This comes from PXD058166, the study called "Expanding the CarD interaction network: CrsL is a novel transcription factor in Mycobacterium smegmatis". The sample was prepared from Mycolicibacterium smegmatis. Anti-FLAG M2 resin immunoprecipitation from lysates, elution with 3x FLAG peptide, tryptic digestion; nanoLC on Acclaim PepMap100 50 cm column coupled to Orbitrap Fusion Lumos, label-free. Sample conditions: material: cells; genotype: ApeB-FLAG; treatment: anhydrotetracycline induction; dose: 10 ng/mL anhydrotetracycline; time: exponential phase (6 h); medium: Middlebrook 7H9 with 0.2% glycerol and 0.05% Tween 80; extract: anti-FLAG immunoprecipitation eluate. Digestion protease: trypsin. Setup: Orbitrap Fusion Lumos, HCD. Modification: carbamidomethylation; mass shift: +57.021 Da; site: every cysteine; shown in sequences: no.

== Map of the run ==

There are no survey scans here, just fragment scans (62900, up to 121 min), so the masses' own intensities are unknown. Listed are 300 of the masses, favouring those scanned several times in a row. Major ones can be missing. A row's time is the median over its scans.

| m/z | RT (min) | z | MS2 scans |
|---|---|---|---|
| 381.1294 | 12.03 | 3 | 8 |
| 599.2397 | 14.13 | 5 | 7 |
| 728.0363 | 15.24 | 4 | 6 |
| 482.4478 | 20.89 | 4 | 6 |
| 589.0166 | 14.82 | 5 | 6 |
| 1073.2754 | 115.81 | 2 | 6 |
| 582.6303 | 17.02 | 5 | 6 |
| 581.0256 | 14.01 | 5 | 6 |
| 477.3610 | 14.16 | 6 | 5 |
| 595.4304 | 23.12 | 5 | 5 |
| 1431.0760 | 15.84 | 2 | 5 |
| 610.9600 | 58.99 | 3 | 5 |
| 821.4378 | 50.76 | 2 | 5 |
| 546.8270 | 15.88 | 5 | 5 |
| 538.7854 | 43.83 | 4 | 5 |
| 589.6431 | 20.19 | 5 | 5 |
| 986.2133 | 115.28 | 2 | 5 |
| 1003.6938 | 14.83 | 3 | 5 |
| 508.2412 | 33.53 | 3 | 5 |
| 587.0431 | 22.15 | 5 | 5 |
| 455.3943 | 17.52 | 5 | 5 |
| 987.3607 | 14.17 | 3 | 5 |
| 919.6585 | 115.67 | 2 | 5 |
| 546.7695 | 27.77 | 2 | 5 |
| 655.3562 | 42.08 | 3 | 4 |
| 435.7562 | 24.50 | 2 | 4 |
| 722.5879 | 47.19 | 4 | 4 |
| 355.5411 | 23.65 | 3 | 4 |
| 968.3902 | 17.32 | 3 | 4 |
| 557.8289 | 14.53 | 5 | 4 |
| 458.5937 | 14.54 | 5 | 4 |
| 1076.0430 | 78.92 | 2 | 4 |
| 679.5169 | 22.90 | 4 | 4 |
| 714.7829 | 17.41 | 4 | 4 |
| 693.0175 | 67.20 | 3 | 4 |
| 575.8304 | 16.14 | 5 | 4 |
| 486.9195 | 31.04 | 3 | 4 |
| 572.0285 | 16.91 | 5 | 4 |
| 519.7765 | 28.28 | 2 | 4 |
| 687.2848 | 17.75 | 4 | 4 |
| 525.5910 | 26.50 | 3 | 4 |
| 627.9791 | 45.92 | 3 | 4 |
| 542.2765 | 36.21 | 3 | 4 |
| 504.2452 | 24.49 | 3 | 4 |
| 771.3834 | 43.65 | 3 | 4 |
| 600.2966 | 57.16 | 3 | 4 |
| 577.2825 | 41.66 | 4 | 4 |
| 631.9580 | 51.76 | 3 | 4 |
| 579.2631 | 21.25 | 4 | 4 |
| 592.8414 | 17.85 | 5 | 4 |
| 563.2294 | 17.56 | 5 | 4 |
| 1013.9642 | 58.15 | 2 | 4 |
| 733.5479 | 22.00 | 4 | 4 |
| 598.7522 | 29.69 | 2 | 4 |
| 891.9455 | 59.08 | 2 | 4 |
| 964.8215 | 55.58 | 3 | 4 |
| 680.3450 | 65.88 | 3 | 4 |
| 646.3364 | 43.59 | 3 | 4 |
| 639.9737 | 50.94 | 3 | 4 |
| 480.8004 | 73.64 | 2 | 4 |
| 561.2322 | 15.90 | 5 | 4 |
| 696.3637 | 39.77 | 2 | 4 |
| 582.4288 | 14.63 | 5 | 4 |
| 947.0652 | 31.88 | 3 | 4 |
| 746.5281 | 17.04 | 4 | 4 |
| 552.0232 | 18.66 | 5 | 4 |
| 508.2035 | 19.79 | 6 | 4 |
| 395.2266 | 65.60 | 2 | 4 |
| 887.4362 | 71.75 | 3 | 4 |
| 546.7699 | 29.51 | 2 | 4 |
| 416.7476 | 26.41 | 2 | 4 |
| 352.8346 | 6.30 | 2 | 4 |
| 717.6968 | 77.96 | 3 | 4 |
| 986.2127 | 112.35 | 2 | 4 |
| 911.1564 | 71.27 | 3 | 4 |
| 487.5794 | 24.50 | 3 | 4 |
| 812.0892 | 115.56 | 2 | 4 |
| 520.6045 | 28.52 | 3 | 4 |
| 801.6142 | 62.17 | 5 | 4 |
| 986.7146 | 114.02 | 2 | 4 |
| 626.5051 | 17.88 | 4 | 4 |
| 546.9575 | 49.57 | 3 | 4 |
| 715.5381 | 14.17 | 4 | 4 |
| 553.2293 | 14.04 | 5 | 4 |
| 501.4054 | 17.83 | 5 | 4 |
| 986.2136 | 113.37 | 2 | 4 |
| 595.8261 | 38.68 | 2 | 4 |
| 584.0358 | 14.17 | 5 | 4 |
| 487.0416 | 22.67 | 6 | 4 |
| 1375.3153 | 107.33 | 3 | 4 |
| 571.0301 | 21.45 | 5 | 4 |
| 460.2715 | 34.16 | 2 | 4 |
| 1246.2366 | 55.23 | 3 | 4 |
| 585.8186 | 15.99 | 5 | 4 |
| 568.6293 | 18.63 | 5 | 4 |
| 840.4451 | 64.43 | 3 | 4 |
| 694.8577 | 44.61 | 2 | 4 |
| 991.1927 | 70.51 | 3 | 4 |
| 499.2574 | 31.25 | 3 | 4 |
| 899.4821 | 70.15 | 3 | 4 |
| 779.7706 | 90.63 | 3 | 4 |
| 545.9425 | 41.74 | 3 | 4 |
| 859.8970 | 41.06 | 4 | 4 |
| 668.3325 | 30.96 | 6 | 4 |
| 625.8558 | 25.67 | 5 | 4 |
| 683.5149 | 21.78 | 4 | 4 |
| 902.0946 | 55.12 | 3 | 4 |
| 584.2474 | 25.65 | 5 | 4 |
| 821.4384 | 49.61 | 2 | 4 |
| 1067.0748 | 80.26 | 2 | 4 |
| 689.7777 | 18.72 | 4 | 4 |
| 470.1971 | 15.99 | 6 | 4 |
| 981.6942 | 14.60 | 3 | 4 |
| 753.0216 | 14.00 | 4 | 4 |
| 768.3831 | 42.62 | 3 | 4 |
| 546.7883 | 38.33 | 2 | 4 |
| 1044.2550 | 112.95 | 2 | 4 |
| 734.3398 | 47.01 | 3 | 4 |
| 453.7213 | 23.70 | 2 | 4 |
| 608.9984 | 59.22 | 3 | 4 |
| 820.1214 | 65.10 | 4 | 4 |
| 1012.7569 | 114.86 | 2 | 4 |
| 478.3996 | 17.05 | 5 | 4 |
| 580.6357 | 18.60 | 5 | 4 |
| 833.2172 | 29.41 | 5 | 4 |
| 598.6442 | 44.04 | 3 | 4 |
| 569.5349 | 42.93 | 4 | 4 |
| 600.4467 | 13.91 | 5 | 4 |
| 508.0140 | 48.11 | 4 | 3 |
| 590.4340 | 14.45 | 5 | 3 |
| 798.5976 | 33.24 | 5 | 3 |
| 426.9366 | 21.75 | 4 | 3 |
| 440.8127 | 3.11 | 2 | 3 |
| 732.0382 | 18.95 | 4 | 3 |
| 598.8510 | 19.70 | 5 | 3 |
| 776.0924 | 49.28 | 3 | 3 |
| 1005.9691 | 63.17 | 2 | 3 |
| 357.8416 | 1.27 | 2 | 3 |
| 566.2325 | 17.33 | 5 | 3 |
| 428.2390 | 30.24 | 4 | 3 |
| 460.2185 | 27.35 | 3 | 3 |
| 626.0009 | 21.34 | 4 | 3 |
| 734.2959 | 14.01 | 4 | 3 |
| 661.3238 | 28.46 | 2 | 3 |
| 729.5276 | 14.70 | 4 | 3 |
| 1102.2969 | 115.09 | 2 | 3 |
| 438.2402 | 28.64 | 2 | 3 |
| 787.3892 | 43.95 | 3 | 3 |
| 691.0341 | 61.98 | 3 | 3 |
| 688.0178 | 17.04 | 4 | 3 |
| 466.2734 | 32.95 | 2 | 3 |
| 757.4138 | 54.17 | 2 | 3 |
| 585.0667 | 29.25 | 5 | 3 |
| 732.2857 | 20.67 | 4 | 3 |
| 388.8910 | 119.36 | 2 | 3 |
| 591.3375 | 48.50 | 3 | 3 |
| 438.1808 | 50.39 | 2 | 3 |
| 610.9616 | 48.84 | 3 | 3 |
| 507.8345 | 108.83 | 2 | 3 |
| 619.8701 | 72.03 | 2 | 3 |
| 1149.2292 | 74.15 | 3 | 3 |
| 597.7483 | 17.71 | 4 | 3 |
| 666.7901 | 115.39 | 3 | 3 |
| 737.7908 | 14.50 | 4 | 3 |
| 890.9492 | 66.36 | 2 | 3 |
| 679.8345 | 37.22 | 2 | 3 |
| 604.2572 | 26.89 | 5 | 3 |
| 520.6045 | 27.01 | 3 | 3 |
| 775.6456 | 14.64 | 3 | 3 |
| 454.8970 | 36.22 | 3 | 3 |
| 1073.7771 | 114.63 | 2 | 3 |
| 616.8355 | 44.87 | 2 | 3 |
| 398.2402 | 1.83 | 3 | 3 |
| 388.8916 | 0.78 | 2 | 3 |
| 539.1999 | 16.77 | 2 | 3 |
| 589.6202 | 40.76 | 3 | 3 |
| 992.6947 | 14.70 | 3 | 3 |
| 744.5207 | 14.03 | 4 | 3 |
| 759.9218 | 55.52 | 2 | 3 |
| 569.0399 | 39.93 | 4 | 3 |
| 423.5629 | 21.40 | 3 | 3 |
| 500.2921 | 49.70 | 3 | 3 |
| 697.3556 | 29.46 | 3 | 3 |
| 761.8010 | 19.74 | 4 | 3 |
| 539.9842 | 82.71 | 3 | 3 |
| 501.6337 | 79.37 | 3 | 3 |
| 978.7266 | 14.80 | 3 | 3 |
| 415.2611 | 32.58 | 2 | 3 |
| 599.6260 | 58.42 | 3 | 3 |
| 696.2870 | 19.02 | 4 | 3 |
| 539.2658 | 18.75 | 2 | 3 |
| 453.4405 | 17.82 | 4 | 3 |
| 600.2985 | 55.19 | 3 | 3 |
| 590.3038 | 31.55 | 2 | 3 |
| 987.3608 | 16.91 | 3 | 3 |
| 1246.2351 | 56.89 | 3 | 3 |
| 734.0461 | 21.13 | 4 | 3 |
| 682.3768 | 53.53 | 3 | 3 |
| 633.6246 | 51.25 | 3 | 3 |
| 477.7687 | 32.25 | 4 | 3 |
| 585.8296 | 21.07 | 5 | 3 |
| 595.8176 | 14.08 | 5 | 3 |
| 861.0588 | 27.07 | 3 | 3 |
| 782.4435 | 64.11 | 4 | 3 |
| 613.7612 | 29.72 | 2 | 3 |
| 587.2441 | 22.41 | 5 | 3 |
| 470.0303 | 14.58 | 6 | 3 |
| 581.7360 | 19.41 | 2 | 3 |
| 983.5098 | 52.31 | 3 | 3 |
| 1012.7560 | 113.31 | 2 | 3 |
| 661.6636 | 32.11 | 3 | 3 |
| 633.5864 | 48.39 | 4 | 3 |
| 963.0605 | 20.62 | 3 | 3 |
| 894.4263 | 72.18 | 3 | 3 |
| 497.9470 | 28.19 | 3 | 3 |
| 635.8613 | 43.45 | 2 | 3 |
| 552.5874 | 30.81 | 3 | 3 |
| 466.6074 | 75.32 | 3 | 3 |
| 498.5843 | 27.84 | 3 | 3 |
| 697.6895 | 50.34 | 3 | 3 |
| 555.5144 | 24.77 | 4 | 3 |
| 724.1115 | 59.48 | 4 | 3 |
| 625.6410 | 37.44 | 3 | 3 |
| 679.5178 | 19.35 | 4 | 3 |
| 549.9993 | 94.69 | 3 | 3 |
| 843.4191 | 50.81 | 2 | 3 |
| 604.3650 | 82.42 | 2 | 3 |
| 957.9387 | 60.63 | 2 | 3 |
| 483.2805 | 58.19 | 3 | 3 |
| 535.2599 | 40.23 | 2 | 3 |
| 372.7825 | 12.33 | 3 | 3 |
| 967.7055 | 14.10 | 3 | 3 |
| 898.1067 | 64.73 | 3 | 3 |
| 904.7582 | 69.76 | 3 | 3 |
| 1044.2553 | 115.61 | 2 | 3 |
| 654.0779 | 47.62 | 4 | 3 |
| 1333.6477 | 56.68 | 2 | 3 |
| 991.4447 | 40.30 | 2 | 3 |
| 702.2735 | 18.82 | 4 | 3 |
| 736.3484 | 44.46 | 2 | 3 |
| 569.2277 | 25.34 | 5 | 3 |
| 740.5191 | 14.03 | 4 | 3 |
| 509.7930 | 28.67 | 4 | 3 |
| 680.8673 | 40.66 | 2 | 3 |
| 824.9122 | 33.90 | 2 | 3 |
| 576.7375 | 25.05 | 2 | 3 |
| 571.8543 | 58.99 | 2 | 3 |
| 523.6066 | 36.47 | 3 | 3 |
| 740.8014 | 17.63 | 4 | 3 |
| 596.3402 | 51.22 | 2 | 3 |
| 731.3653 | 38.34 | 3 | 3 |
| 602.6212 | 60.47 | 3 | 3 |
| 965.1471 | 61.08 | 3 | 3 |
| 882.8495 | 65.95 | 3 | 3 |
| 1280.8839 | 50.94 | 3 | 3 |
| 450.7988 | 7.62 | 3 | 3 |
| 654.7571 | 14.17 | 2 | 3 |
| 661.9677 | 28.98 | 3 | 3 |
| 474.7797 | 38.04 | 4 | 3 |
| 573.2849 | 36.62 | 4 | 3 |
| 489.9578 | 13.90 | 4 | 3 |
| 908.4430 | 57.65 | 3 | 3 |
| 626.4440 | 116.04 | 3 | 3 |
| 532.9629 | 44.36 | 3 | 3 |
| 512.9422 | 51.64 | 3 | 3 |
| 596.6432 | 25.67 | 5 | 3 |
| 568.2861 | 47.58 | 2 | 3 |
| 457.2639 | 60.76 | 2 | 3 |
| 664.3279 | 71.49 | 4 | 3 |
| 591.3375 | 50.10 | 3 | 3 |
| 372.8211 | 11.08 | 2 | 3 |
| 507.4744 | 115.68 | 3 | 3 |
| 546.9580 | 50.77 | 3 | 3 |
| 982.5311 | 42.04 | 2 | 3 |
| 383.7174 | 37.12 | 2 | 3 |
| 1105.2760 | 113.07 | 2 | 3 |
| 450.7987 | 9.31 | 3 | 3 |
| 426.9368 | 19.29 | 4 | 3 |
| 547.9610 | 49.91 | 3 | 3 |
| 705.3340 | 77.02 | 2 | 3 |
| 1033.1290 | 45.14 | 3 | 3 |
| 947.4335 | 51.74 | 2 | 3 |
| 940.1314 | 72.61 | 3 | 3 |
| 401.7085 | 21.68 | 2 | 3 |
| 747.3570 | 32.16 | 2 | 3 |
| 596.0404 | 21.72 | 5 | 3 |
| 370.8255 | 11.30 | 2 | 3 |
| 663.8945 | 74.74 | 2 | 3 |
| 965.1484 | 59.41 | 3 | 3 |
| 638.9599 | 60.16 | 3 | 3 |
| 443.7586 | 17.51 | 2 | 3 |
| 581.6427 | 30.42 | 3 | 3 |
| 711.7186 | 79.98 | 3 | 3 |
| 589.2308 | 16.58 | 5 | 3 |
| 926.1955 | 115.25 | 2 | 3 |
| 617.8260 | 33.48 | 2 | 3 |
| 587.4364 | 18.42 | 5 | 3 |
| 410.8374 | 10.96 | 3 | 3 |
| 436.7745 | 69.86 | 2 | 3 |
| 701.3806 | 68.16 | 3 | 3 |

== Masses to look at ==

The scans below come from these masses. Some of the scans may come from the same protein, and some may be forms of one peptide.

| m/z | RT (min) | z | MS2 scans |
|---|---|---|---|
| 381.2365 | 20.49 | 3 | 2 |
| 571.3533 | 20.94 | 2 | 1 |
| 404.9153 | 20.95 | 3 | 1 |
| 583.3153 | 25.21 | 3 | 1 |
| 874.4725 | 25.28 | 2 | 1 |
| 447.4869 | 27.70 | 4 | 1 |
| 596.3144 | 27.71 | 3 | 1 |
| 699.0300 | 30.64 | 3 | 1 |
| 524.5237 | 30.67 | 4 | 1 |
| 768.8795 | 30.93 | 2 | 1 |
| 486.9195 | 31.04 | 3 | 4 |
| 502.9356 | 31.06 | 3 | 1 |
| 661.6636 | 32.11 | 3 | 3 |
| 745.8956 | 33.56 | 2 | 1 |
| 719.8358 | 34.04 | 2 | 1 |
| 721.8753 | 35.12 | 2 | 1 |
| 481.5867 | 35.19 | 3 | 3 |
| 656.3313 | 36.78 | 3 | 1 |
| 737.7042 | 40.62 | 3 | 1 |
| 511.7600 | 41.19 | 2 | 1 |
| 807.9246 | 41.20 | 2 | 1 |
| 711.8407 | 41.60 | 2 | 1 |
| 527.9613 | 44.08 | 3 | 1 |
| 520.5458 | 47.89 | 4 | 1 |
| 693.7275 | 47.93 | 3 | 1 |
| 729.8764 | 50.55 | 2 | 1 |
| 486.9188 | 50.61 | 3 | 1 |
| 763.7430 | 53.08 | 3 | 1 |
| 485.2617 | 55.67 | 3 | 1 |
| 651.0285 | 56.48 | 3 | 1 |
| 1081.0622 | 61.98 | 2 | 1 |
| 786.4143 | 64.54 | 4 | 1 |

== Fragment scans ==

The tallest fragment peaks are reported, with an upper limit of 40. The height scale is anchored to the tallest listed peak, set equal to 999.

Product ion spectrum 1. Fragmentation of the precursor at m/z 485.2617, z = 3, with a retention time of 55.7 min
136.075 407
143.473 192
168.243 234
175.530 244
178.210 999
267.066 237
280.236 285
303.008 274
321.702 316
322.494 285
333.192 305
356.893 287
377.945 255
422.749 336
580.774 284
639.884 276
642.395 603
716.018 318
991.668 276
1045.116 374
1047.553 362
Best candidate: LYGYEVSPVLWK 60%; else something unlisted 40%
From: DNA topoisomerase 1 (topA, A0R5D9), if the peptide is right
Assignments: 136.075 (immonium Y), 321.702 (y_5(2+)), 333.192 (y_2), 642.395 (y_5)

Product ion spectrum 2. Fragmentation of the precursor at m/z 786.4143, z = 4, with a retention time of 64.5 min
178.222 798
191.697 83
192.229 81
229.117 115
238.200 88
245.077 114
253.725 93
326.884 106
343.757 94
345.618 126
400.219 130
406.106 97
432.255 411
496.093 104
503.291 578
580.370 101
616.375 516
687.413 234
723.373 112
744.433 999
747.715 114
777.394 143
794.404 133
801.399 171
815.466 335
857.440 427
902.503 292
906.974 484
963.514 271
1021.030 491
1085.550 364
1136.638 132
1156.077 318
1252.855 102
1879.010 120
Best candidate: DFDSLGQLKRPDEVLVLDEASAGALASGLR 90%
From: DNA topoisomerase 1 (topA, A0R5D9)
Assignments: 229.117 (EV internal), 245.077 (DE internal), 432.255 (y_4), 503.291 (y_5), 616.375 (y_6), 687.413 (y_7), 744.433 (y_8), 747.715 (b_20(3+)), 815.466 (y_9), 857.440 (b_15(2+)), 902.503 (y_10), 906.974 (b_16(2+)), 963.514 (b_17(2+)), 1021.030 (b_18(2+)), 1085.550 (b_19(2+)), 1156.077 (b_21-NH3(2+))

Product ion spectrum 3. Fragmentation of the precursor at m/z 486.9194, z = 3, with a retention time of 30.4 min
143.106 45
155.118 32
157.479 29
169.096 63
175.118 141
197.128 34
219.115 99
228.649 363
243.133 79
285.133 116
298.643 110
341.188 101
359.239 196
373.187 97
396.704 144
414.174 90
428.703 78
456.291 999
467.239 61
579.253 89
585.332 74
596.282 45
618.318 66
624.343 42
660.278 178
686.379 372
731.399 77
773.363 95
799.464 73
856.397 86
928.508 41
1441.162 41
Best candidate: M(+15.99)VFHEITEPAIR 99%
From: DNA topoisomerase 1 (topA, A0R5D9)
Assignments: 169.096 (PA internal), 175.118 (y_1), 219.115 (a_2), 228.649 (y_4(2+)), 243.133 (EI internal), 285.133 (FH internal), 359.239 (y_3), 414.174 (FHE internal), 428.703 (b_7-H2O(2+)), 456.291 (y_4), 467.239 (b_4-CH4SO), 585.332 (y_5), 596.282 (b_5-CH4SO), 660.278 (b_5), 686.379 (y_6), 773.363 (b_6), 799.464 (y_7), 856.397 (b_7-H2O), 928.508 (y_8)

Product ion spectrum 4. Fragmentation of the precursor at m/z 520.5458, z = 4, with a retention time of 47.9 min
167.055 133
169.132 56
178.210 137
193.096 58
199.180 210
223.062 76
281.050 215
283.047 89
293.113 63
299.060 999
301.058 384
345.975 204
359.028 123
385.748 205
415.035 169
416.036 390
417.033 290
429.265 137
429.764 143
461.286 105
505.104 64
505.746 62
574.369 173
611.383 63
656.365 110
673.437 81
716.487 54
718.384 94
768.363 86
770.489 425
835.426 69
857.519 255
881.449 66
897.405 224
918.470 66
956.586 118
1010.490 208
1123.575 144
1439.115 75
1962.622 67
Best candidate: ILDRLYGYEVSPVLWKK 90%
From: DNA topoisomerase 1 (topA, A0R5D9)
Assignments: 199.180 (a_2), 385.748 (y_6(2+)), 429.265 (y_7(2+)), 429.764 (y_7(2+) 13C), 461.286 (y_3), 574.369 (y_4), 611.383 (b_5), 673.437 (y_5), 770.489 (y_6), 857.519 (y_7), 956.586 (y_8), 1123.575 (b_9)

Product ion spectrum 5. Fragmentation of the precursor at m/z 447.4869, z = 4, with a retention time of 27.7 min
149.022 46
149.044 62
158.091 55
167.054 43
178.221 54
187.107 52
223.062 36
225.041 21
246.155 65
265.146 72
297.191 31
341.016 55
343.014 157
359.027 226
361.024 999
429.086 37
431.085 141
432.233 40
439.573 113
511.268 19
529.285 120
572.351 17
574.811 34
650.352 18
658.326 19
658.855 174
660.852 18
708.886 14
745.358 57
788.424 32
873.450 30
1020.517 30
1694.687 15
Best candidate: NAADVPAKFKSEPWAR 99%
From: DNA topoisomerase 1 (topA, A0R5D9)
Assignments: 158.091 (a_2), 246.155 (y_2), 265.146 (y_4(2+)), 297.191 (PAK internal), 432.233 (y_3), 439.573 (y_11(3+)), 529.285 (y_4), 572.351 (PAKFK internal), 574.811 (y_9(2+)), 658.326 (y_5), 658.855 (y_11(2+)), 745.358 (y_6), 873.450 (y_7), 1020.517 (y_8)

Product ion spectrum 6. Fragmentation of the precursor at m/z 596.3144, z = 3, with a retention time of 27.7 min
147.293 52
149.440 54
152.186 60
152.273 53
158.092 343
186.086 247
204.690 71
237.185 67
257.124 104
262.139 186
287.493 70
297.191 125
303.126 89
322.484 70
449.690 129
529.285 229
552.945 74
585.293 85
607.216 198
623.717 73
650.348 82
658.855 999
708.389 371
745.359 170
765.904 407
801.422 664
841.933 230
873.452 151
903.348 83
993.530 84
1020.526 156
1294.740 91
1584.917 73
The same neutral mass as scan 5, at another charge and at about the same time. Recurring here: scan 5's y_4, y_6, y_7, y_8 and y_11(2+).
Best candidate: NAADVPAKFKSEPWAR 99%
From: DNA topoisomerase 1 (topA, A0R5D9)
Assignments: 158.092 (a_2), 186.086 (b_2), 257.124 (b_3), 297.191 (PAK internal), 529.285 (y_4), 650.348 (y_11-NH3(2+)), 658.855 (y_11(2+)), 708.389 (y_12(2+)), 745.359 (y_6), 765.904 (y_13(2+)), 801.422 (y_14(2+)), 873.452 (y_7), 1020.526 (y_8)

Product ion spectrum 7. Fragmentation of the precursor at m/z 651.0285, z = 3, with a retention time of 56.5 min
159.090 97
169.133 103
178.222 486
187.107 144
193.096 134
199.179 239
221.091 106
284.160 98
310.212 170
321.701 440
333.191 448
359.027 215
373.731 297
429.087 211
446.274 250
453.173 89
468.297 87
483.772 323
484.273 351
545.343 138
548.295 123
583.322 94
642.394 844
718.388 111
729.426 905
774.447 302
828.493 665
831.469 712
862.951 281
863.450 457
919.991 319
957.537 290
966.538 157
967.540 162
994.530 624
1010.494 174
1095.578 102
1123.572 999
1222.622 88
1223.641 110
Relative to scan 4, this peptide measures about 128.09 Da lighter. Recurring here: scan 4's b_9. Moved by the same mass, divided by the ion's charge: scan 4's y_3 to 333.191 (y_2 here), y_4 to 446.274 (y_3 here), y_5 to 545.343 (y_4 here), y_6 to 642.394 (y_5 here), y_6(2+) to 321.701 (y_5(2+) here).
Best candidate: ILDRLYGYEVSPVLWK 99%
From: DNA topoisomerase 1 (topA, A0R5D9)
Assignments: 159.090 (immonium W), 187.107 (VS internal), 193.096 (YG-CO internal), 199.179 (a_2), 221.091 (YG internal), 284.160 (VSP internal), 310.212 (PVL internal), 321.701 (y_5(2+)), 333.191 (y_2), 446.274 (y_3), 545.343 (y_4), 642.394 (y_5), 718.388 (y_12-H2O(2+)), 729.426 (y_6), 774.447 (b_6), 828.493 (y_7), 831.469 (b_7), 862.951 (y_14(2+)), 863.450 (y_14(2+) 13C), 957.537 (y_8), 966.538 (a_8), 967.540 (a_8 13C), 994.530 (b_8), 1095.578 (a_9), 1123.572 (b_9)

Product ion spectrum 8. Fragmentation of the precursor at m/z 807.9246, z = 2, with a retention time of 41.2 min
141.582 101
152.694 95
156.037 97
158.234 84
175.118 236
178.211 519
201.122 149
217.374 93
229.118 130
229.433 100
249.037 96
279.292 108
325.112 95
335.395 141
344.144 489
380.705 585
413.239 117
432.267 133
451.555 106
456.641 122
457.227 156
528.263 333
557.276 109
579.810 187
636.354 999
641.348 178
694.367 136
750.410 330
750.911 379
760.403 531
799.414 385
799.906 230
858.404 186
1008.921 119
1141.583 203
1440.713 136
Best candidate: DLDIALVDAQETRR 99%
From: DNA topoisomerase 1 (topA, A0R5D9)
Assignments: 175.118 (y_1), 201.122 (a_2), 229.118 (b_2), 344.144 (b_3), 413.239 (LDIA internal), 432.267 (y_3), 457.227 (b_4), 528.263 (b_5), 579.810 (y_10(2+)), 636.354 (y_11(2+)), 641.348 (b_6), 750.410 (y_13(2+)), 750.911 (y_13(2+) 13C), 760.403 (y_6), 799.414 (precursor-NH3(2+)), 858.404 (y_7-NH3), 1141.583 (y_10-NH3)

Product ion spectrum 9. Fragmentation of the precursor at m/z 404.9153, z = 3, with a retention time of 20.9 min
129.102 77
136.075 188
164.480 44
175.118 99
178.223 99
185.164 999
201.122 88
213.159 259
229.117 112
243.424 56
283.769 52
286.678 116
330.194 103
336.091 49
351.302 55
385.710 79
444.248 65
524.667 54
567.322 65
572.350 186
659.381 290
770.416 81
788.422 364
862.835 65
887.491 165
Best candidate: LVIVESPTKAR 99%
From: DNA topoisomerase 1 (topA, A0R5D9)
Assignments: 175.118 (y_1), 185.164 (a_2), 201.122 (VE-CO internal), 213.159 (b_2), 229.117 (VE internal), 286.678 (y_5(2+)), 330.194 (y_6(2+)), 385.710 (y_7-H2O(2+)), 444.248 (y_8(2+)), 572.350 (y_5), 659.381 (y_6), 770.416 (y_7-H2O), 788.422 (y_7), 887.491 (y_8)

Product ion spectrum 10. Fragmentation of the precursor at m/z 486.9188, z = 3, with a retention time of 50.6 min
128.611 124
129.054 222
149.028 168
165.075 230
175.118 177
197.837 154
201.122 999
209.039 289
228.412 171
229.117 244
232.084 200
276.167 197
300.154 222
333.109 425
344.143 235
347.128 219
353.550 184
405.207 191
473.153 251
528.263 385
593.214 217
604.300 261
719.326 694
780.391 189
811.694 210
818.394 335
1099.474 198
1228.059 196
Relative to scan 8, the neutral mass is about 156.10 Da lighter. Recurring here: scan 8's b_2, b_3, b_5 and y_1. Shifted by that mass: scan 8's y_3 to 276.167 (y_2 here), y_6 to 604.300 (y_5 here).
Best candidate: DLDIALVDAQETR 99%
From: DNA topoisomerase 1 (topA, A0R5D9)
Assignments: 175.118 (y_1), 201.122 (a_2), 229.117 (b_2), 276.167 (y_2), 300.154 (DIA internal), 344.143 (b_3), 405.207 (y_3), 528.263 (b_5), 604.300 (y_5), 719.326 (y_6), 818.394 (y_7)

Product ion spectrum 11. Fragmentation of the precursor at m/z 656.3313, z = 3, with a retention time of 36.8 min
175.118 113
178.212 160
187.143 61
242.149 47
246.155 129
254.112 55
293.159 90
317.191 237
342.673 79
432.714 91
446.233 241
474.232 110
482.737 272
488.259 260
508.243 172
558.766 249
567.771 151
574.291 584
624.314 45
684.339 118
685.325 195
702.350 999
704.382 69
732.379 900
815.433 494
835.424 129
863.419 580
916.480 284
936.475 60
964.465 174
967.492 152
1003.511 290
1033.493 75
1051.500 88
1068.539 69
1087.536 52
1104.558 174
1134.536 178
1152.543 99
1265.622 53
Best candidate: RPYAPFMTSTLQQEAAR 99%
From: DNA topoisomerase 1 (topA, A0R5D9)
Assignments: 175.118 (y_1), 242.149 (LQ internal), 246.155 (y_2), 293.159 (b_5(2+)), 317.191 (y_3), 342.673 (y_6-H2O(2+)), 446.233 (y_4), 482.737 (b_8(2+)), 488.259 (b_4), 567.771 (b_10-H2O(2+)), 574.291 (y_5), 624.314 (b_11-H2O(2+)), 684.339 (y_6-H2O), 685.325 (y_6-NH3), 702.350 (y_6), 704.382 (a_6), 732.379 (b_6), 815.433 (y_7), 835.424 (a_7), 863.419 (b_7), 916.480 (y_8), 936.475 (a_8), 964.465 (b_8), 1003.511 (y_9), 1033.493 (b_9-H2O), 1051.500 (b_9), 1087.536 (y_10-NH3), 1104.558 (y_10), 1134.536 (b_10-H2O), 1152.543 (b_10), 1265.622 (b_11)

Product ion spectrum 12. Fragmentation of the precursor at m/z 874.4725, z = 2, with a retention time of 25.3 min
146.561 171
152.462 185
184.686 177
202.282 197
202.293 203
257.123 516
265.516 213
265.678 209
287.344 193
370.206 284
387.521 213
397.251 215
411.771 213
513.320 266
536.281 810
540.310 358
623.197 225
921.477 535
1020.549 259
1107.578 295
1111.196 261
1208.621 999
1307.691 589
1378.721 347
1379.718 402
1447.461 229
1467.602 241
Best candidate: GAQLAVTSVEQKPYTR 99%
From: DNA topoisomerase 1 (topA, A0R5D9)
Assignments: 257.123 (b_3), 370.206 (b_4), 536.281 (y_4), 540.310 (b_6), 921.477 (y_7), 1020.549 (y_8), 1107.578 (y_9), 1208.621 (y_10), 1307.691 (y_11), 1378.721 (y_12), 1379.718 (y_12 13C)

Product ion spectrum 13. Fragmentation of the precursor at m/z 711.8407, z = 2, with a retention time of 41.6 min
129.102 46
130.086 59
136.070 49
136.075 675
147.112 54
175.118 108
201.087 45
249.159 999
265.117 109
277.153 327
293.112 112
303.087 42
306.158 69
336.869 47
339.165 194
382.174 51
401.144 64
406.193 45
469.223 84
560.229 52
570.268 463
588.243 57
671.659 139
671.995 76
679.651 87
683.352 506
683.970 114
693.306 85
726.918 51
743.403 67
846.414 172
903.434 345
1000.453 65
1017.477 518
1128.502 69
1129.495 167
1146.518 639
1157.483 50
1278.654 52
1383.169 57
Best candidate: LYENGYITYMR 99%
From: DNA topoisomerase 1 (topA, A0R5D9)
Assignments: 136.075 (immonium Y), 175.118 (y_1), 249.159 (a_2), 265.117 (TY internal), 277.153 (b_2), 293.112 (YE internal), 306.158 (y_2), 406.193 (b_3), 469.223 (y_3), 560.229 (b_5-NH3), 570.268 (y_4), 683.352 (y_5), 846.414 (y_6), 903.434 (y_7), 1000.453 (y_8-NH3), 1017.477 (y_8), 1128.502 (y_9-H2O), 1129.495 (y_9-NH3), 1146.518 (y_9)

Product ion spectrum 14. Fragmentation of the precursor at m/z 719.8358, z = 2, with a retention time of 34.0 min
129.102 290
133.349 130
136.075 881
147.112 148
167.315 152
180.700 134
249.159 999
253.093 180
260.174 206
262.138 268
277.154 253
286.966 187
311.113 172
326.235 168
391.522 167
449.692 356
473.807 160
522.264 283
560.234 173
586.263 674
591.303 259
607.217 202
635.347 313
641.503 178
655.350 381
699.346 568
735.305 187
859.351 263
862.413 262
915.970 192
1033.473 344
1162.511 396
Relative to scan 13, this peptide measures about 15.99 Da heavier. Recurring here: scan 13's b_2. Shifted by that mass: that scan's y_4 to 586.263, y_5 to 699.346, y_6 to 862.413, y_8 to 1033.473, y_9 to 1162.511.
Best candidate: LYENGYITYM(+15.99)R 99%
From: DNA topoisomerase 1 (topA, A0R5D9)
Assignments: 136.075 (immonium Y), 249.159 (a_2), 277.154 (b_2), 522.264 (y_4-CH4SO), 560.234 (b_5-NH3), 586.263 (y_4), 635.347 (y_5-CH4SO), 699.346 (y_5), 862.413 (y_6), 1033.473 (y_8), 1162.511 (y_9)

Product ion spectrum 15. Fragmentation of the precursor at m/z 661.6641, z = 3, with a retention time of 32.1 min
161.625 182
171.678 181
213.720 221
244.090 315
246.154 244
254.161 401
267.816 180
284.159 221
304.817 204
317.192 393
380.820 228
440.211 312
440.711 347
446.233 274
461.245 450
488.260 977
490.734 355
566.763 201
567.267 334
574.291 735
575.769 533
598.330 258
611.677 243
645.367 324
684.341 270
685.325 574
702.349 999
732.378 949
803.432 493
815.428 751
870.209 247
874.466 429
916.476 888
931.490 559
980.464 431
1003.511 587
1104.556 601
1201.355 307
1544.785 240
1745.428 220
Against scan 11, the neutral mass is about 16.00 Da heavier. The peaks in common include scan 11's y_3, y_4, y_5, y_6, y_7, y_8, y_9 and y_10. Moved by the same mass, divided by the ion's charge: that scan's b_8 to 980.464, b_8(2+) to 490.734.
Best candidate: RPYAPFM(+15.99)TSTLQQEAAR 99%
From: DNA topoisomerase 1 (topA, A0R5D9)
Assignments: 246.154 (y_2), 254.161 (b_2), 317.192 (y_3), 440.211 (b_7(2+)), 440.711 (b_7(2+) 13C), 446.233 (y_4), 488.260 (b_4), 490.734 (b_8(2+)), 574.291 (y_5), 575.769 (b_10-H2O(2+)), 684.341 (y_6-H2O), 685.325 (y_6-NH3), 702.349 (y_6), 732.378 (b_6), 815.428 (y_7), 916.476 (y_8), 980.464 (b_8), 1003.511 (y_9), 1104.556 (y_10)

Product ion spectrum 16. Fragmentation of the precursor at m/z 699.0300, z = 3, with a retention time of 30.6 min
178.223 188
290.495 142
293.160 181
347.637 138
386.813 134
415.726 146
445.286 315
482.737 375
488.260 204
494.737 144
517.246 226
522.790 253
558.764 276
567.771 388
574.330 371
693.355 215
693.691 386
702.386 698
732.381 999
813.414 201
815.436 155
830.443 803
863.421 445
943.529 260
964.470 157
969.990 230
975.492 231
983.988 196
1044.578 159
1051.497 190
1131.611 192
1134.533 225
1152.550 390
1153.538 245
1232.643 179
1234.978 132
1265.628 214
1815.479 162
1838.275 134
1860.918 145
Against scan 11, this peptide measures about 128.10 Da heavier. Recurring here: that scan's b_5(2+), b_6, b_7, b_8, b_8(2+), b_9, b_10 and b_11. Moved by the same mass: scan 11's y_3 to 445.286 (y_4 here), y_4 to 574.330 (y_5 here), y_5 to 702.386 (y_6 here), y_6 to 830.443 (y_7 here), y_7 to 943.529 (y_8 here).
Best candidate: RPYAPFMTSTLQQEAARK 99%
From: DNA topoisomerase 1 (topA, A0R5D9)
Assignments: 293.160 (b_5(2+)), 415.726 (y_7(2+)), 445.286 (y_4), 482.737 (b_8(2+)), 488.260 (b_4), 517.246 (b_9-H2O(2+)), 522.790 (y_9(2+)), 567.771 (b_10-H2O(2+)), 574.330 (y_5), 693.355 (precursor-NH3(3+)), 693.691 (precursor-NH3(3+) 13C), 702.386 (y_6), 732.381 (b_6), 813.414 (y_7-NH3), 830.443 (y_7), 863.421 (b_7), 943.529 (y_8), 964.470 (b_8), 969.990 (y_17(2+)), 1044.578 (y_9), 1051.497 (b_9), 1131.611 (y_10), 1134.533 (b_10-H2O), 1152.550 (b_10), 1232.643 (y_11), 1265.628 (b_11)

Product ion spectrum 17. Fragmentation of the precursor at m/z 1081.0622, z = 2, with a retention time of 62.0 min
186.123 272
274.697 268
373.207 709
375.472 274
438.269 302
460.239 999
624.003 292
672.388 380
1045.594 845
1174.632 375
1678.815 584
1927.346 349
Best candidate: LGVNVDQNFEPLYIVSPEK 90%
From: DNA topoisomerase 1 (topA, A0R5D9)
Assignments: 373.207 (y_3), 460.239 (y_4), 672.388 (y_6), 1045.594 (y_9), 1174.632 (y_10), 1678.815 (y_14)

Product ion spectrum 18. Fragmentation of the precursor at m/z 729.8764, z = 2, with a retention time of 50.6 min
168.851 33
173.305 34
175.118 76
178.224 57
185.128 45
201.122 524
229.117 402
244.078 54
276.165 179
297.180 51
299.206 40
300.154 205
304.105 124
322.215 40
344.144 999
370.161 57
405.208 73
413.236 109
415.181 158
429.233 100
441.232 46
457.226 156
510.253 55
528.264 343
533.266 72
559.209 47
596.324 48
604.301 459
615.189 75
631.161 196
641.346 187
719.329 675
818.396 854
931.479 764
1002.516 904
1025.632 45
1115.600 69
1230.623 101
The same neutral mass as scan 10, at another charge and at about the same time. Recurring here: scan 10's b_3, b_5, y_1, y_2, y_3, y_5, y_6 and y_7.
Best candidate: DLDIALVDAQETR 99%
From: DNA topoisomerase 1 (topA, A0R5D9)
Assignments: 175.118 (y_1), 185.128 (IA internal), 201.122 (a_2), 229.117 (b_2), 276.165 (y_2), 300.154 (DIA internal), 344.144 (b_3), 405.208 (y_3), 413.236 (LDIA internal), 429.233 (a_4), 457.226 (b_4), 510.253 (b_5-H2O), 528.264 (b_5), 533.266 (y_4), 604.301 (y_5), 641.346 (b_6), 719.329 (y_6), 818.396 (y_7), 931.479 (y_8), 1002.516 (y_9), 1115.600 (y_10), 1230.623 (y_11)

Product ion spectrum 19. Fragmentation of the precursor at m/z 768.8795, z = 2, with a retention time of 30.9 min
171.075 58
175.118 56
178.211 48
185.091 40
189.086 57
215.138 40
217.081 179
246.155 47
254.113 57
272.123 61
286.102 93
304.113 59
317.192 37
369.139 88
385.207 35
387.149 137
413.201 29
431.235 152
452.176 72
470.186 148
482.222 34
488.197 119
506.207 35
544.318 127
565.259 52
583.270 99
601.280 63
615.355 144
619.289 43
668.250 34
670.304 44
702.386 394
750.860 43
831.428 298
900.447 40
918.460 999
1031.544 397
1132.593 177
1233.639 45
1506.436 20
Best candidate: TDSTTLSESAINAAR 99%
From: DNA topoisomerase 1 (topA, A0R5D9)
Assignments: 175.118 (y_1), 189.086 (a_2), 215.138 (TL internal), 217.081 (b_2), 246.155 (y_2), 286.102 (b_3-H2O), 304.113 (b_3), 317.192 (y_3), 387.149 (b_4-H2O), 431.235 (y_4), 488.197 (b_5-H2O), 506.207 (b_5), 544.318 (y_5), 601.280 (b_6-H2O), 615.355 (y_6), 619.289 (b_6), 702.386 (y_7), 831.428 (y_8), 900.447 (y_9-H2O), 918.460 (y_9), 1031.544 (y_10), 1132.593 (y_11), 1233.639 (y_12)

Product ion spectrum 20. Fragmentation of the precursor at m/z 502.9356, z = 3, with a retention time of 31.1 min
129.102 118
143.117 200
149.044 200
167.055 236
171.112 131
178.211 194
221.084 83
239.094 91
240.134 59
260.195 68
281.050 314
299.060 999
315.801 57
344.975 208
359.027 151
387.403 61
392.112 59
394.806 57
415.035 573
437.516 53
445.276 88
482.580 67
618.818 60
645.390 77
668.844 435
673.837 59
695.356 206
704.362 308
Best candidate: VATGRDFDSLGQLK 90%
From: DNA topoisomerase 1 (topA, A0R5D9)
Assignments: 129.102 (y_1-H2O), 143.117 (a_2), 171.112 (b_2), 260.195 (y_2), 445.276 (y_4), 645.390 (y_6), 668.844 (y_12(2+)), 695.356 (y_13-H2O(2+)), 704.362 (y_13(2+))

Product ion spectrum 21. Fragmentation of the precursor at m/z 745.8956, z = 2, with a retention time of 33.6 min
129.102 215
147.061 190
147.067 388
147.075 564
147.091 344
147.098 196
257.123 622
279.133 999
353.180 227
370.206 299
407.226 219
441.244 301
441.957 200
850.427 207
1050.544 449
Against scan 12, this peptide measures about 257.15 Da lighter. Shared peaks include that scan's b_3 and b_4. Shifted by that mass: that scan's y_4 to 279.133 (y_2 here), y_9 to 850.427 (y_7 here), y_11 to 1050.544 (y_9 here).
Best candidate: GAQLAVTSVEQKPY 90%
From: DNA topoisomerase 1 (topA, A0R5D9)
Assignments: 257.123 (b_3), 279.133 (y_2), 353.180 (b_4-NH3), 370.206 (b_4), 407.226 (y_3), 441.244 (b_5), 850.427 (y_7), 1050.544 (y_9)

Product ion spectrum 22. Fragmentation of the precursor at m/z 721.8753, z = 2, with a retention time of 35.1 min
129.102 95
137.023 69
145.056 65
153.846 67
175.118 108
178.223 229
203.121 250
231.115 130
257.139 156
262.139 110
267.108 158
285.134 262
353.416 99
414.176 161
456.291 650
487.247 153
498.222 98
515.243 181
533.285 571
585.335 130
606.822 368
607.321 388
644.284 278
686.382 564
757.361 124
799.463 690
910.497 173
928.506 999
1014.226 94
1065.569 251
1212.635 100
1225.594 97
Relative to scan 3, this peptide measures about 16.00 Da lighter. Shared peaks include scan 3's y_1, y_4, y_5, y_6, y_7 and y_8. Moved by the same mass: scan 3's b_5 to 644.284, b_6 to 757.361.
Best candidate: MVFHEITEPAIR 99%
From: DNA topoisomerase 1 (topA, A0R5D9)
Assignments: 175.118 (y_1), 203.121 (a_2), 231.115 (b_2), 257.139 (FH-CO internal), 267.108 (HE internal), 285.134 (FH internal), 414.176 (FHE internal), 456.291 (y_4), 487.247 (a_4), 515.243 (b_4), 533.285 (y_9(2+)), 585.335 (y_5), 606.822 (y_10(2+)), 607.321 (y_10(2+) 13C), 644.284 (b_5), 686.382 (y_6), 757.361 (b_6), 799.463 (y_7), 910.497 (y_8-H2O), 928.506 (y_8), 1065.569 (y_9), 1212.635 (y_10)

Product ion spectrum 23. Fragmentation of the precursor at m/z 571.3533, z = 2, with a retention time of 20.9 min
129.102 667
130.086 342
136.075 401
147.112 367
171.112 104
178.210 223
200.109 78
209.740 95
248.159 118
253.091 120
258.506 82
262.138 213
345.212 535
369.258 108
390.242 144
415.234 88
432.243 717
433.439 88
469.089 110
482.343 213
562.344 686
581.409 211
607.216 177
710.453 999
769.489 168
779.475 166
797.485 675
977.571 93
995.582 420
Best candidate: RLVIVESPTK 99%
From: DNA topoisomerase 1 (topA, A0R5D9)
Assignments: 129.102 (y_1-H2O), 130.086 (y_1-NH3), 147.112 (y_1), 248.159 (y_2), 345.212 (y_3), 369.258 (b_3), 390.242 (b_7-H2O(2+)), 432.243 (y_4), 482.343 (b_4), 562.344 (precursor-H2O(2+)), 581.409 (b_5), 710.453 (b_6), 769.489 (a_7), 779.475 (b_7-H2O), 797.485 (b_7), 977.571 (b_9-H2O), 995.582 (b_9)

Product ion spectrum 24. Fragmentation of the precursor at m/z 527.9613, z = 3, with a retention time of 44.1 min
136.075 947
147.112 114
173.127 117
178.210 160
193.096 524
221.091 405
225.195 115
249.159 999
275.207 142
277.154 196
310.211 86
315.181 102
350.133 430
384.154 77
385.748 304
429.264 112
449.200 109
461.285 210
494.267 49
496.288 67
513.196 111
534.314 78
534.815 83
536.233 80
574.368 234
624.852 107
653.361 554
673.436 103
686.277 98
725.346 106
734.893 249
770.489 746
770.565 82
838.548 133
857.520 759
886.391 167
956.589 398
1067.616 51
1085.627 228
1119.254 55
Relative to scan 4, this peptide measures about 497.29 Da lighter. The peaks in common include scan 4's y_3, y_4, y_5, y_6, y_6(2+), y_7, y_7(2+) and y_8.
Best candidate: LYGYEVSPVLWKK 99%
From: DNA topoisomerase 1 (topA, A0R5D9)
Assignments: 136.075 (immonium Y), 147.112 (y_1), 193.096 (YG-CO internal), 221.091 (YG internal), 249.159 (a_2), 275.207 (y_2), 277.154 (b_2), 310.211 (PVL internal), 315.181 (WK internal), 350.133 (GYE internal), 384.154 (YGY internal), 385.748 (y_6(2+)), 429.264 (y_7(2+)), 449.200 (GYEV internal), 461.285 (y_3), 496.288 (PVLW internal), 513.196 (YGYE internal), 534.314 (y_9-H2O(2+)), 534.815 (y_9-H2O(2+) 13C), 574.368 (y_4), 624.852 (y_10(2+)), 653.361 (y_11(2+)), 673.436 (y_5), 725.346 (b_6), 734.893 (y_12(2+)), 770.489 (y_6), 857.520 (y_7), 956.589 (y_8), 1067.616 (y_9-H2O), 1085.627 (y_9)

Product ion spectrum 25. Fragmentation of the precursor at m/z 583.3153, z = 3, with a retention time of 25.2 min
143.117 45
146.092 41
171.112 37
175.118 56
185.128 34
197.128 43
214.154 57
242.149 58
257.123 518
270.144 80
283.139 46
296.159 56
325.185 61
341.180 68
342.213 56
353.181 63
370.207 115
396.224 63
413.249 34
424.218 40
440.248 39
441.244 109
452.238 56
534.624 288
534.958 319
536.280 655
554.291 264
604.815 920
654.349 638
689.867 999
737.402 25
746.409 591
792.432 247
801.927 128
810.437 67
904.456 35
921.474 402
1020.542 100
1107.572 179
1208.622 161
The same neutral mass as scan 12, in a different charge state and at about the same time. The peaks in common include that scan's b_3, b_4, y_4, y_7, y_8, y_9 and y_10.
Best candidate: GAQLAVTSVEQKPYTR 99%
From: DNA topoisomerase 1 (topA, A0R5D9)
Assignments: 143.117 (AV-CO internal), 171.112 (AV internal), 175.118 (y_1), 185.128 (LA internal), 214.154 (QL-CO internal), 242.149 (QL internal), 257.123 (b_3), 342.213 (a_4), 353.181 (b_4-NH3), 370.207 (b_4), 413.249 (a_5), 424.218 (b_5-NH3), 441.244 (b_5), 452.238 (y_7-H2O(2+)), 536.280 (y_4), 554.291 (y_9(2+)), 604.815 (y_10(2+)), 654.349 (y_11(2+)), 689.867 (y_12(2+)), 737.402 (y_13-H2O(2+)), 746.409 (y_13(2+)), 792.432 (y_6), 801.927 (y_14-NH3(2+)), 810.437 (y_14(2+)), 904.456 (y_7-NH3), 921.474 (y_7), 1020.542 (y_8), 1107.572 (y_9), 1208.622 (y_10)

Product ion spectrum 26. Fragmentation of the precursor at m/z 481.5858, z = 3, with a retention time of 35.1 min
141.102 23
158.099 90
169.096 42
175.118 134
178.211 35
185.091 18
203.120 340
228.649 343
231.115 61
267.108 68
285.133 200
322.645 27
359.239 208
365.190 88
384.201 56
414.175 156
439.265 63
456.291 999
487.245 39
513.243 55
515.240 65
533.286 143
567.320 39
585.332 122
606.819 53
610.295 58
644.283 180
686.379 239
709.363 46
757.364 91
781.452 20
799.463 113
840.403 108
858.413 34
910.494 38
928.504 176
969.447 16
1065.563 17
The same neutral mass as scan 22, in a different charge state and at about the same time. The peaks in common include that scan's y_4, y_5, y_6, y_7, y_8, y_9, y_9(2+) and y_10(2+).
Best candidate: MVFHEITEPAIR 99%
From: DNA topoisomerase 1 (topA, A0R5D9)
Assignments: 141.102 (PA-CO internal), 169.096 (PA internal), 175.118 (y_1), 203.120 (a_2), 228.649 (y_4(2+)), 231.115 (b_2), 267.108 (HE internal), 285.133 (FH internal), 322.645 (b_5(2+)), 359.239 (y_3), 384.201 (VFH internal), 414.175 (FHE internal), 439.265 (y_4-NH3), 456.291 (y_4), 487.245 (a_4), 513.243 (VFHE internal), 515.240 (b_4), 533.286 (y_9(2+)), 567.320 (y_5-H2O), 585.332 (y_5), 606.819 (y_10(2+)), 644.283 (b_5), 686.379 (y_6), 757.364 (b_6), 781.452 (y_7-H2O), 799.463 (y_7), 840.403 (b_7-H2O), 858.413 (b_7), 910.494 (y_8-H2O), 928.504 (y_8), 969.447 (b_8-H2O), 1065.563 (y_9)

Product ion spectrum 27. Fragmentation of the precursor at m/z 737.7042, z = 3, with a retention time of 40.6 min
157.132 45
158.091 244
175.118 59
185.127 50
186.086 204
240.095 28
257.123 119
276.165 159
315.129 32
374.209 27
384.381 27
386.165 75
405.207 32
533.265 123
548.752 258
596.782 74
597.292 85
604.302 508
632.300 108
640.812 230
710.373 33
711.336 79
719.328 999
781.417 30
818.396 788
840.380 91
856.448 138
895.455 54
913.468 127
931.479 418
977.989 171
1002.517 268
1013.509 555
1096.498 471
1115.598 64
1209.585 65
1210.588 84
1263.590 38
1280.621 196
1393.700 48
Relative to scan 18, the neutral mass is about 752.35 Da heavier. Recurring here: that scan's y_3, y_4, y_5, y_6, y_7, y_8, y_9 and y_10. Shifted by that mass: that scan's b_3 to 1096.498 (b_10 here), b_4 to 1209.585 (b_11 here), b_5 to 1280.621 (b_12 here), b_6 to 1393.700 (b_13 here).
Best candidate: NAAENPRDLDIALVDAQETR 99%
From: DNA topoisomerase 1 (topA, A0R5D9)
Assignments: 157.132 (IA-CO internal), 158.091 (a_2), 175.118 (y_1), 185.127 (IA internal), 186.086 (b_2), 240.095 (b_3-NH3), 257.123 (b_3), 276.165 (y_2), 315.129 (AEN internal), 386.165 (b_4), 405.207 (y_3), 533.265 (y_4), 548.752 (b_10(2+)), 596.782 (b_11-NH3(2+)), 597.292 (PRDLD internal), 604.302 (y_5), 632.300 (b_12-NH3(2+)), 640.812 (b_12(2+)), 719.328 (y_6), 818.396 (y_7), 856.448 (y_15(2+)), 913.468 (y_16(2+)), 931.479 (y_8), 977.989 (y_17(2+)), 1002.517 (y_9), 1013.509 (y_18(2+)), 1096.498 (b_10), 1115.598 (y_10), 1209.585 (b_11), 1210.588 (b_11 13C), 1263.590 (b_12-NH3), 1280.621 (b_12), 1393.700 (b_13)

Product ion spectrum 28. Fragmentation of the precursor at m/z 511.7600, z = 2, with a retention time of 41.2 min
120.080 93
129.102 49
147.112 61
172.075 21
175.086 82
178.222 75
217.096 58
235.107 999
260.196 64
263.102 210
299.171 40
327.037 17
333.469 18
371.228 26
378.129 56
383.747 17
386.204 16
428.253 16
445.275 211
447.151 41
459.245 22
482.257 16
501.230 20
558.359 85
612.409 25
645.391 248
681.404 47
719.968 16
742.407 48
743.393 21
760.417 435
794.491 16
Compared with scan 20, the neutral mass is about 484.28 Da lighter. The peaks in common include scan 20's y_2, y_4 and y_6.
Best candidate: DFDSLGQLK 99%
From: DNA topoisomerase 1 (topA, A0R5D9)
Assignments: 120.080 (immonium F), 129.102 (y_1-H2O), 147.112 (y_1), 235.107 (a_2), 260.196 (y_2), 263.102 (b_2), 299.171 (LGQ internal), 371.228 (y_3-NH3), 378.129 (b_3), 386.204 (SLGQ internal), 428.253 (y_4-NH3), 445.275 (y_4), 447.151 (b_4-H2O), 558.359 (y_5), 645.391 (y_6), 742.407 (y_7-H2O), 743.393 (y_7-NH3), 760.417 (y_7)

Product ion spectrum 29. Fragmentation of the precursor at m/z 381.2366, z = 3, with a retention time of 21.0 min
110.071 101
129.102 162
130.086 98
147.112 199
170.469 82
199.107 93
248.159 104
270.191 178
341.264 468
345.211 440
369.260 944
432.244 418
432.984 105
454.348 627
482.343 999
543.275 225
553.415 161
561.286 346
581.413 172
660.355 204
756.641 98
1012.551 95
Same neutral mass as scan 23, in a different charge state and at about the same time. Shared peaks include scan 23's b_3, b_4, b_5, y_1, y_2, y_3 and y_4.
Best candidate: RLVIVESPTK 99%
From: DNA topoisomerase 1 (topA, A0R5D9)
Assignments: 129.102 (y_1-H2O), 130.086 (y_1-NH3), 147.112 (y_1), 199.107 (PT internal), 248.159 (y_2), 270.191 (b_2), 341.264 (a_3), 345.211 (y_3), 369.260 (b_3), 432.244 (y_4), 454.348 (a_4), 482.343 (b_4), 543.275 (y_5-H2O), 553.415 (a_5), 561.286 (y_5), 581.413 (b_5), 660.355 (y_6)

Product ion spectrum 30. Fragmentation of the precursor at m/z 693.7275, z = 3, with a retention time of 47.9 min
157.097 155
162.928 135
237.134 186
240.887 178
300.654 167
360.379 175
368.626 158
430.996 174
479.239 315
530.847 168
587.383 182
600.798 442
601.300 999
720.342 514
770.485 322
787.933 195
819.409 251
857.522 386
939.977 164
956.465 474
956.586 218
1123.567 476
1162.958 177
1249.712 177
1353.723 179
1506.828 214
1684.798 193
Same neutral mass as scan 4, in a different charge state and at about the same time. The peaks in common include scan 4's b_9, y_6, y_7 and y_8.
Best candidate: ILDRLYGYEVSPVLWKK 60%; else something unlisted 40%
From: DNA topoisomerase 1 (topA, A0R5D9), if the peptide is right
Assignments: 770.485 (y_6), 857.522 (y_7), 956.586 (y_8), 1123.567 (b_9)

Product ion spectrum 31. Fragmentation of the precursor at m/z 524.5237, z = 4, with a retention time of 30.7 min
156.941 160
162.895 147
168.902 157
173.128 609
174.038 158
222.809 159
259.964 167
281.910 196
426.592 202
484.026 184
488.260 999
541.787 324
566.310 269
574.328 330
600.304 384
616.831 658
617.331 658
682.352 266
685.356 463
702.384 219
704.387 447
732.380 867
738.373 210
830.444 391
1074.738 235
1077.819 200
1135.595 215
Same neutral mass as scan 16, in a different charge state and at about the same time. Recurring here: that scan's b_4, b_6, y_5, y_6 and y_7.
Best candidate: RPYAPFMTSTLQQEAARK 90%
From: DNA topoisomerase 1 (topA, A0R5D9)
Assignments: 488.260 (b_4), 566.310 (y_10(2+)), 574.328 (y_5), 616.831 (y_11(2+)), 617.331 (y_11(2+) 13C), 682.352 (y_12(2+)), 685.356 (y_6-NH3), 702.384 (y_6), 704.387 (a_6), 732.380 (b_6), 830.444 (y_7)

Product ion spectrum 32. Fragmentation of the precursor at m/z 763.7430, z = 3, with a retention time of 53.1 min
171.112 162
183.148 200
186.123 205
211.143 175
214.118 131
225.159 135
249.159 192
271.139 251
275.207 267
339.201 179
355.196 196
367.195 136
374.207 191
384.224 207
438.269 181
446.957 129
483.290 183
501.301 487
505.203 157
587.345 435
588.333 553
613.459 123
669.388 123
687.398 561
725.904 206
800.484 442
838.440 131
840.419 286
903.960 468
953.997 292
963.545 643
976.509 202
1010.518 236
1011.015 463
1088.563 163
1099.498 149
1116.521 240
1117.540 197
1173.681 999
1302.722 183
Against scan 17, this peptide measures about 128.10 Da heavier. Moved by the same mass: that scan's y_3 to 501.301 (y_4 here), y_4 to 588.333 (y_5 here), y_6 to 800.484 (y_7 here), y_9 to 1173.681 (y_10 here), y_10 to 1302.722 (y_11 here).
Best candidate: LGVNVDQNFEPLYIVSPEKK 99%
From: DNA topoisomerase 1 (topA, A0R5D9)
Assignments: 171.112 (b_2), 183.148 (PL-CO internal), 186.123 (VN-CO internal), 211.143 (PL internal), 214.118 (VN internal), 271.139 (GVN internal), 275.207 (y_2), 355.196 (PEK internal), 367.195 (b_4-NH3), 374.207 (PLY internal), 384.224 (b_4), 483.290 (b_5), 501.301 (y_4), 505.203 (DQNF internal), 587.345 (y_10(2+)), 588.333 (y_5), 669.388 (y_6-H2O), 687.398 (y_6), 800.484 (y_7), 840.419 (b_8), 903.960 (y_15(2+)), 963.545 (y_8), 1010.518 (y_17(2+)), 1011.015 (y_17(2+) 13C), 1088.563 (y_19(2+)), 1099.498 (b_10-NH3), 1116.521 (b_10), 1173.681 (y_10), 1302.722 (y_11)

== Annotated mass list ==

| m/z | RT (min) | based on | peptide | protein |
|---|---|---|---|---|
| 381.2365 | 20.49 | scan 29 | RLVIVESPTK | topA |
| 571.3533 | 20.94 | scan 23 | RLVIVESPTK | topA |
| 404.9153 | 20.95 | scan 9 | LVIVESPTKAR | topA |
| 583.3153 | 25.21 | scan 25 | GAQLAVTSVEQKPYTR | topA |
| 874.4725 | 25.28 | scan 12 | GAQLAVTSVEQKPYTR | topA |
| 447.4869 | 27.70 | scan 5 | NAADVPAKFKSEPWAR | topA |
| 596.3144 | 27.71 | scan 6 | NAADVPAKFKSEPWAR | topA |
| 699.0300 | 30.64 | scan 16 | RPYAPFMTSTLQQEAARK | topA |
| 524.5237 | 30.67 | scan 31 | RPYAPFMTSTLQQEAARK | topA |
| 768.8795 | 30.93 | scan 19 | TDSTTLSESAINAAR | topA |
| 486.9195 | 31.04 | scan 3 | M(+15.99)VFHEITEPAIR | topA |
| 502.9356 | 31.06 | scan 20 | VATGRDFDSLGQLK | topA |
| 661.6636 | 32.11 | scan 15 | RPYAPFM(+15.99)TSTLQQEAAR | topA |
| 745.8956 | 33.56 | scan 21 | GAQLAVTSVEQKPY | topA |
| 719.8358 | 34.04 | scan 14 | LYENGYITYM(+15.99)R | topA |
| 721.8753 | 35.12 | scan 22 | MVFHEITEPAIR | topA |
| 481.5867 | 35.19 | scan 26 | MVFHEITEPAIR | topA |
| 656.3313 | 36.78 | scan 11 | RPYAPFMTSTLQQEAAR | topA |
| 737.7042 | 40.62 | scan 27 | NAAENPRDLDIALVDAQETR | topA |
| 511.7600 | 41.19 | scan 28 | DFDSLGQLK | topA |
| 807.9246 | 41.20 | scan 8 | DLDIALVDAQETRR | topA |
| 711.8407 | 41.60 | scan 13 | LYENGYITYMR | topA |
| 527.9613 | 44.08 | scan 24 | LYGYEVSPVLWKK | topA |
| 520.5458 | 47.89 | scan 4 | ILDRLYGYEVSPVLWKK | topA |
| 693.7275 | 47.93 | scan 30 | ILDRLYGYEVSPVLWKK (uncertain) | topA, if the peptide is right |
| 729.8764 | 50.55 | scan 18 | DLDIALVDAQETR | topA |
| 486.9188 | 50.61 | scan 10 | DLDIALVDAQETR | topA |
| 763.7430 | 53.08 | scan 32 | LGVNVDQNFEPLYIVSPEKK | topA |
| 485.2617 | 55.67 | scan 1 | LYGYEVSPVLWK (uncertain) | topA, if the peptide is right |
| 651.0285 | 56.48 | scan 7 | ILDRLYGYEVSPVLWK | topA |
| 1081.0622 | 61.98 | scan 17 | LGVNVDQNFEPLYIVSPEK | topA |
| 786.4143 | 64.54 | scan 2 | DFDSLGQLKRPDEVLVLDEASAGALASGLR | topA |

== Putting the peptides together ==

- Scans 2, 3, 4, 5, 6, 7, 8, 9, 10, 11, 12, 13, 14, 15, 16, 17, 18, 19, 20, 21, 22, 23, 24, 25, 26, 27, 28, 29, 31 and 32: 21 peptides of DNA topoisomerase 1 (topA, A0R5D9). These scans cover residues 16-27, 52-87, 133-182, 248-316 and 331-356 of its 936 residues. Scans 1 and 30 may belong here too.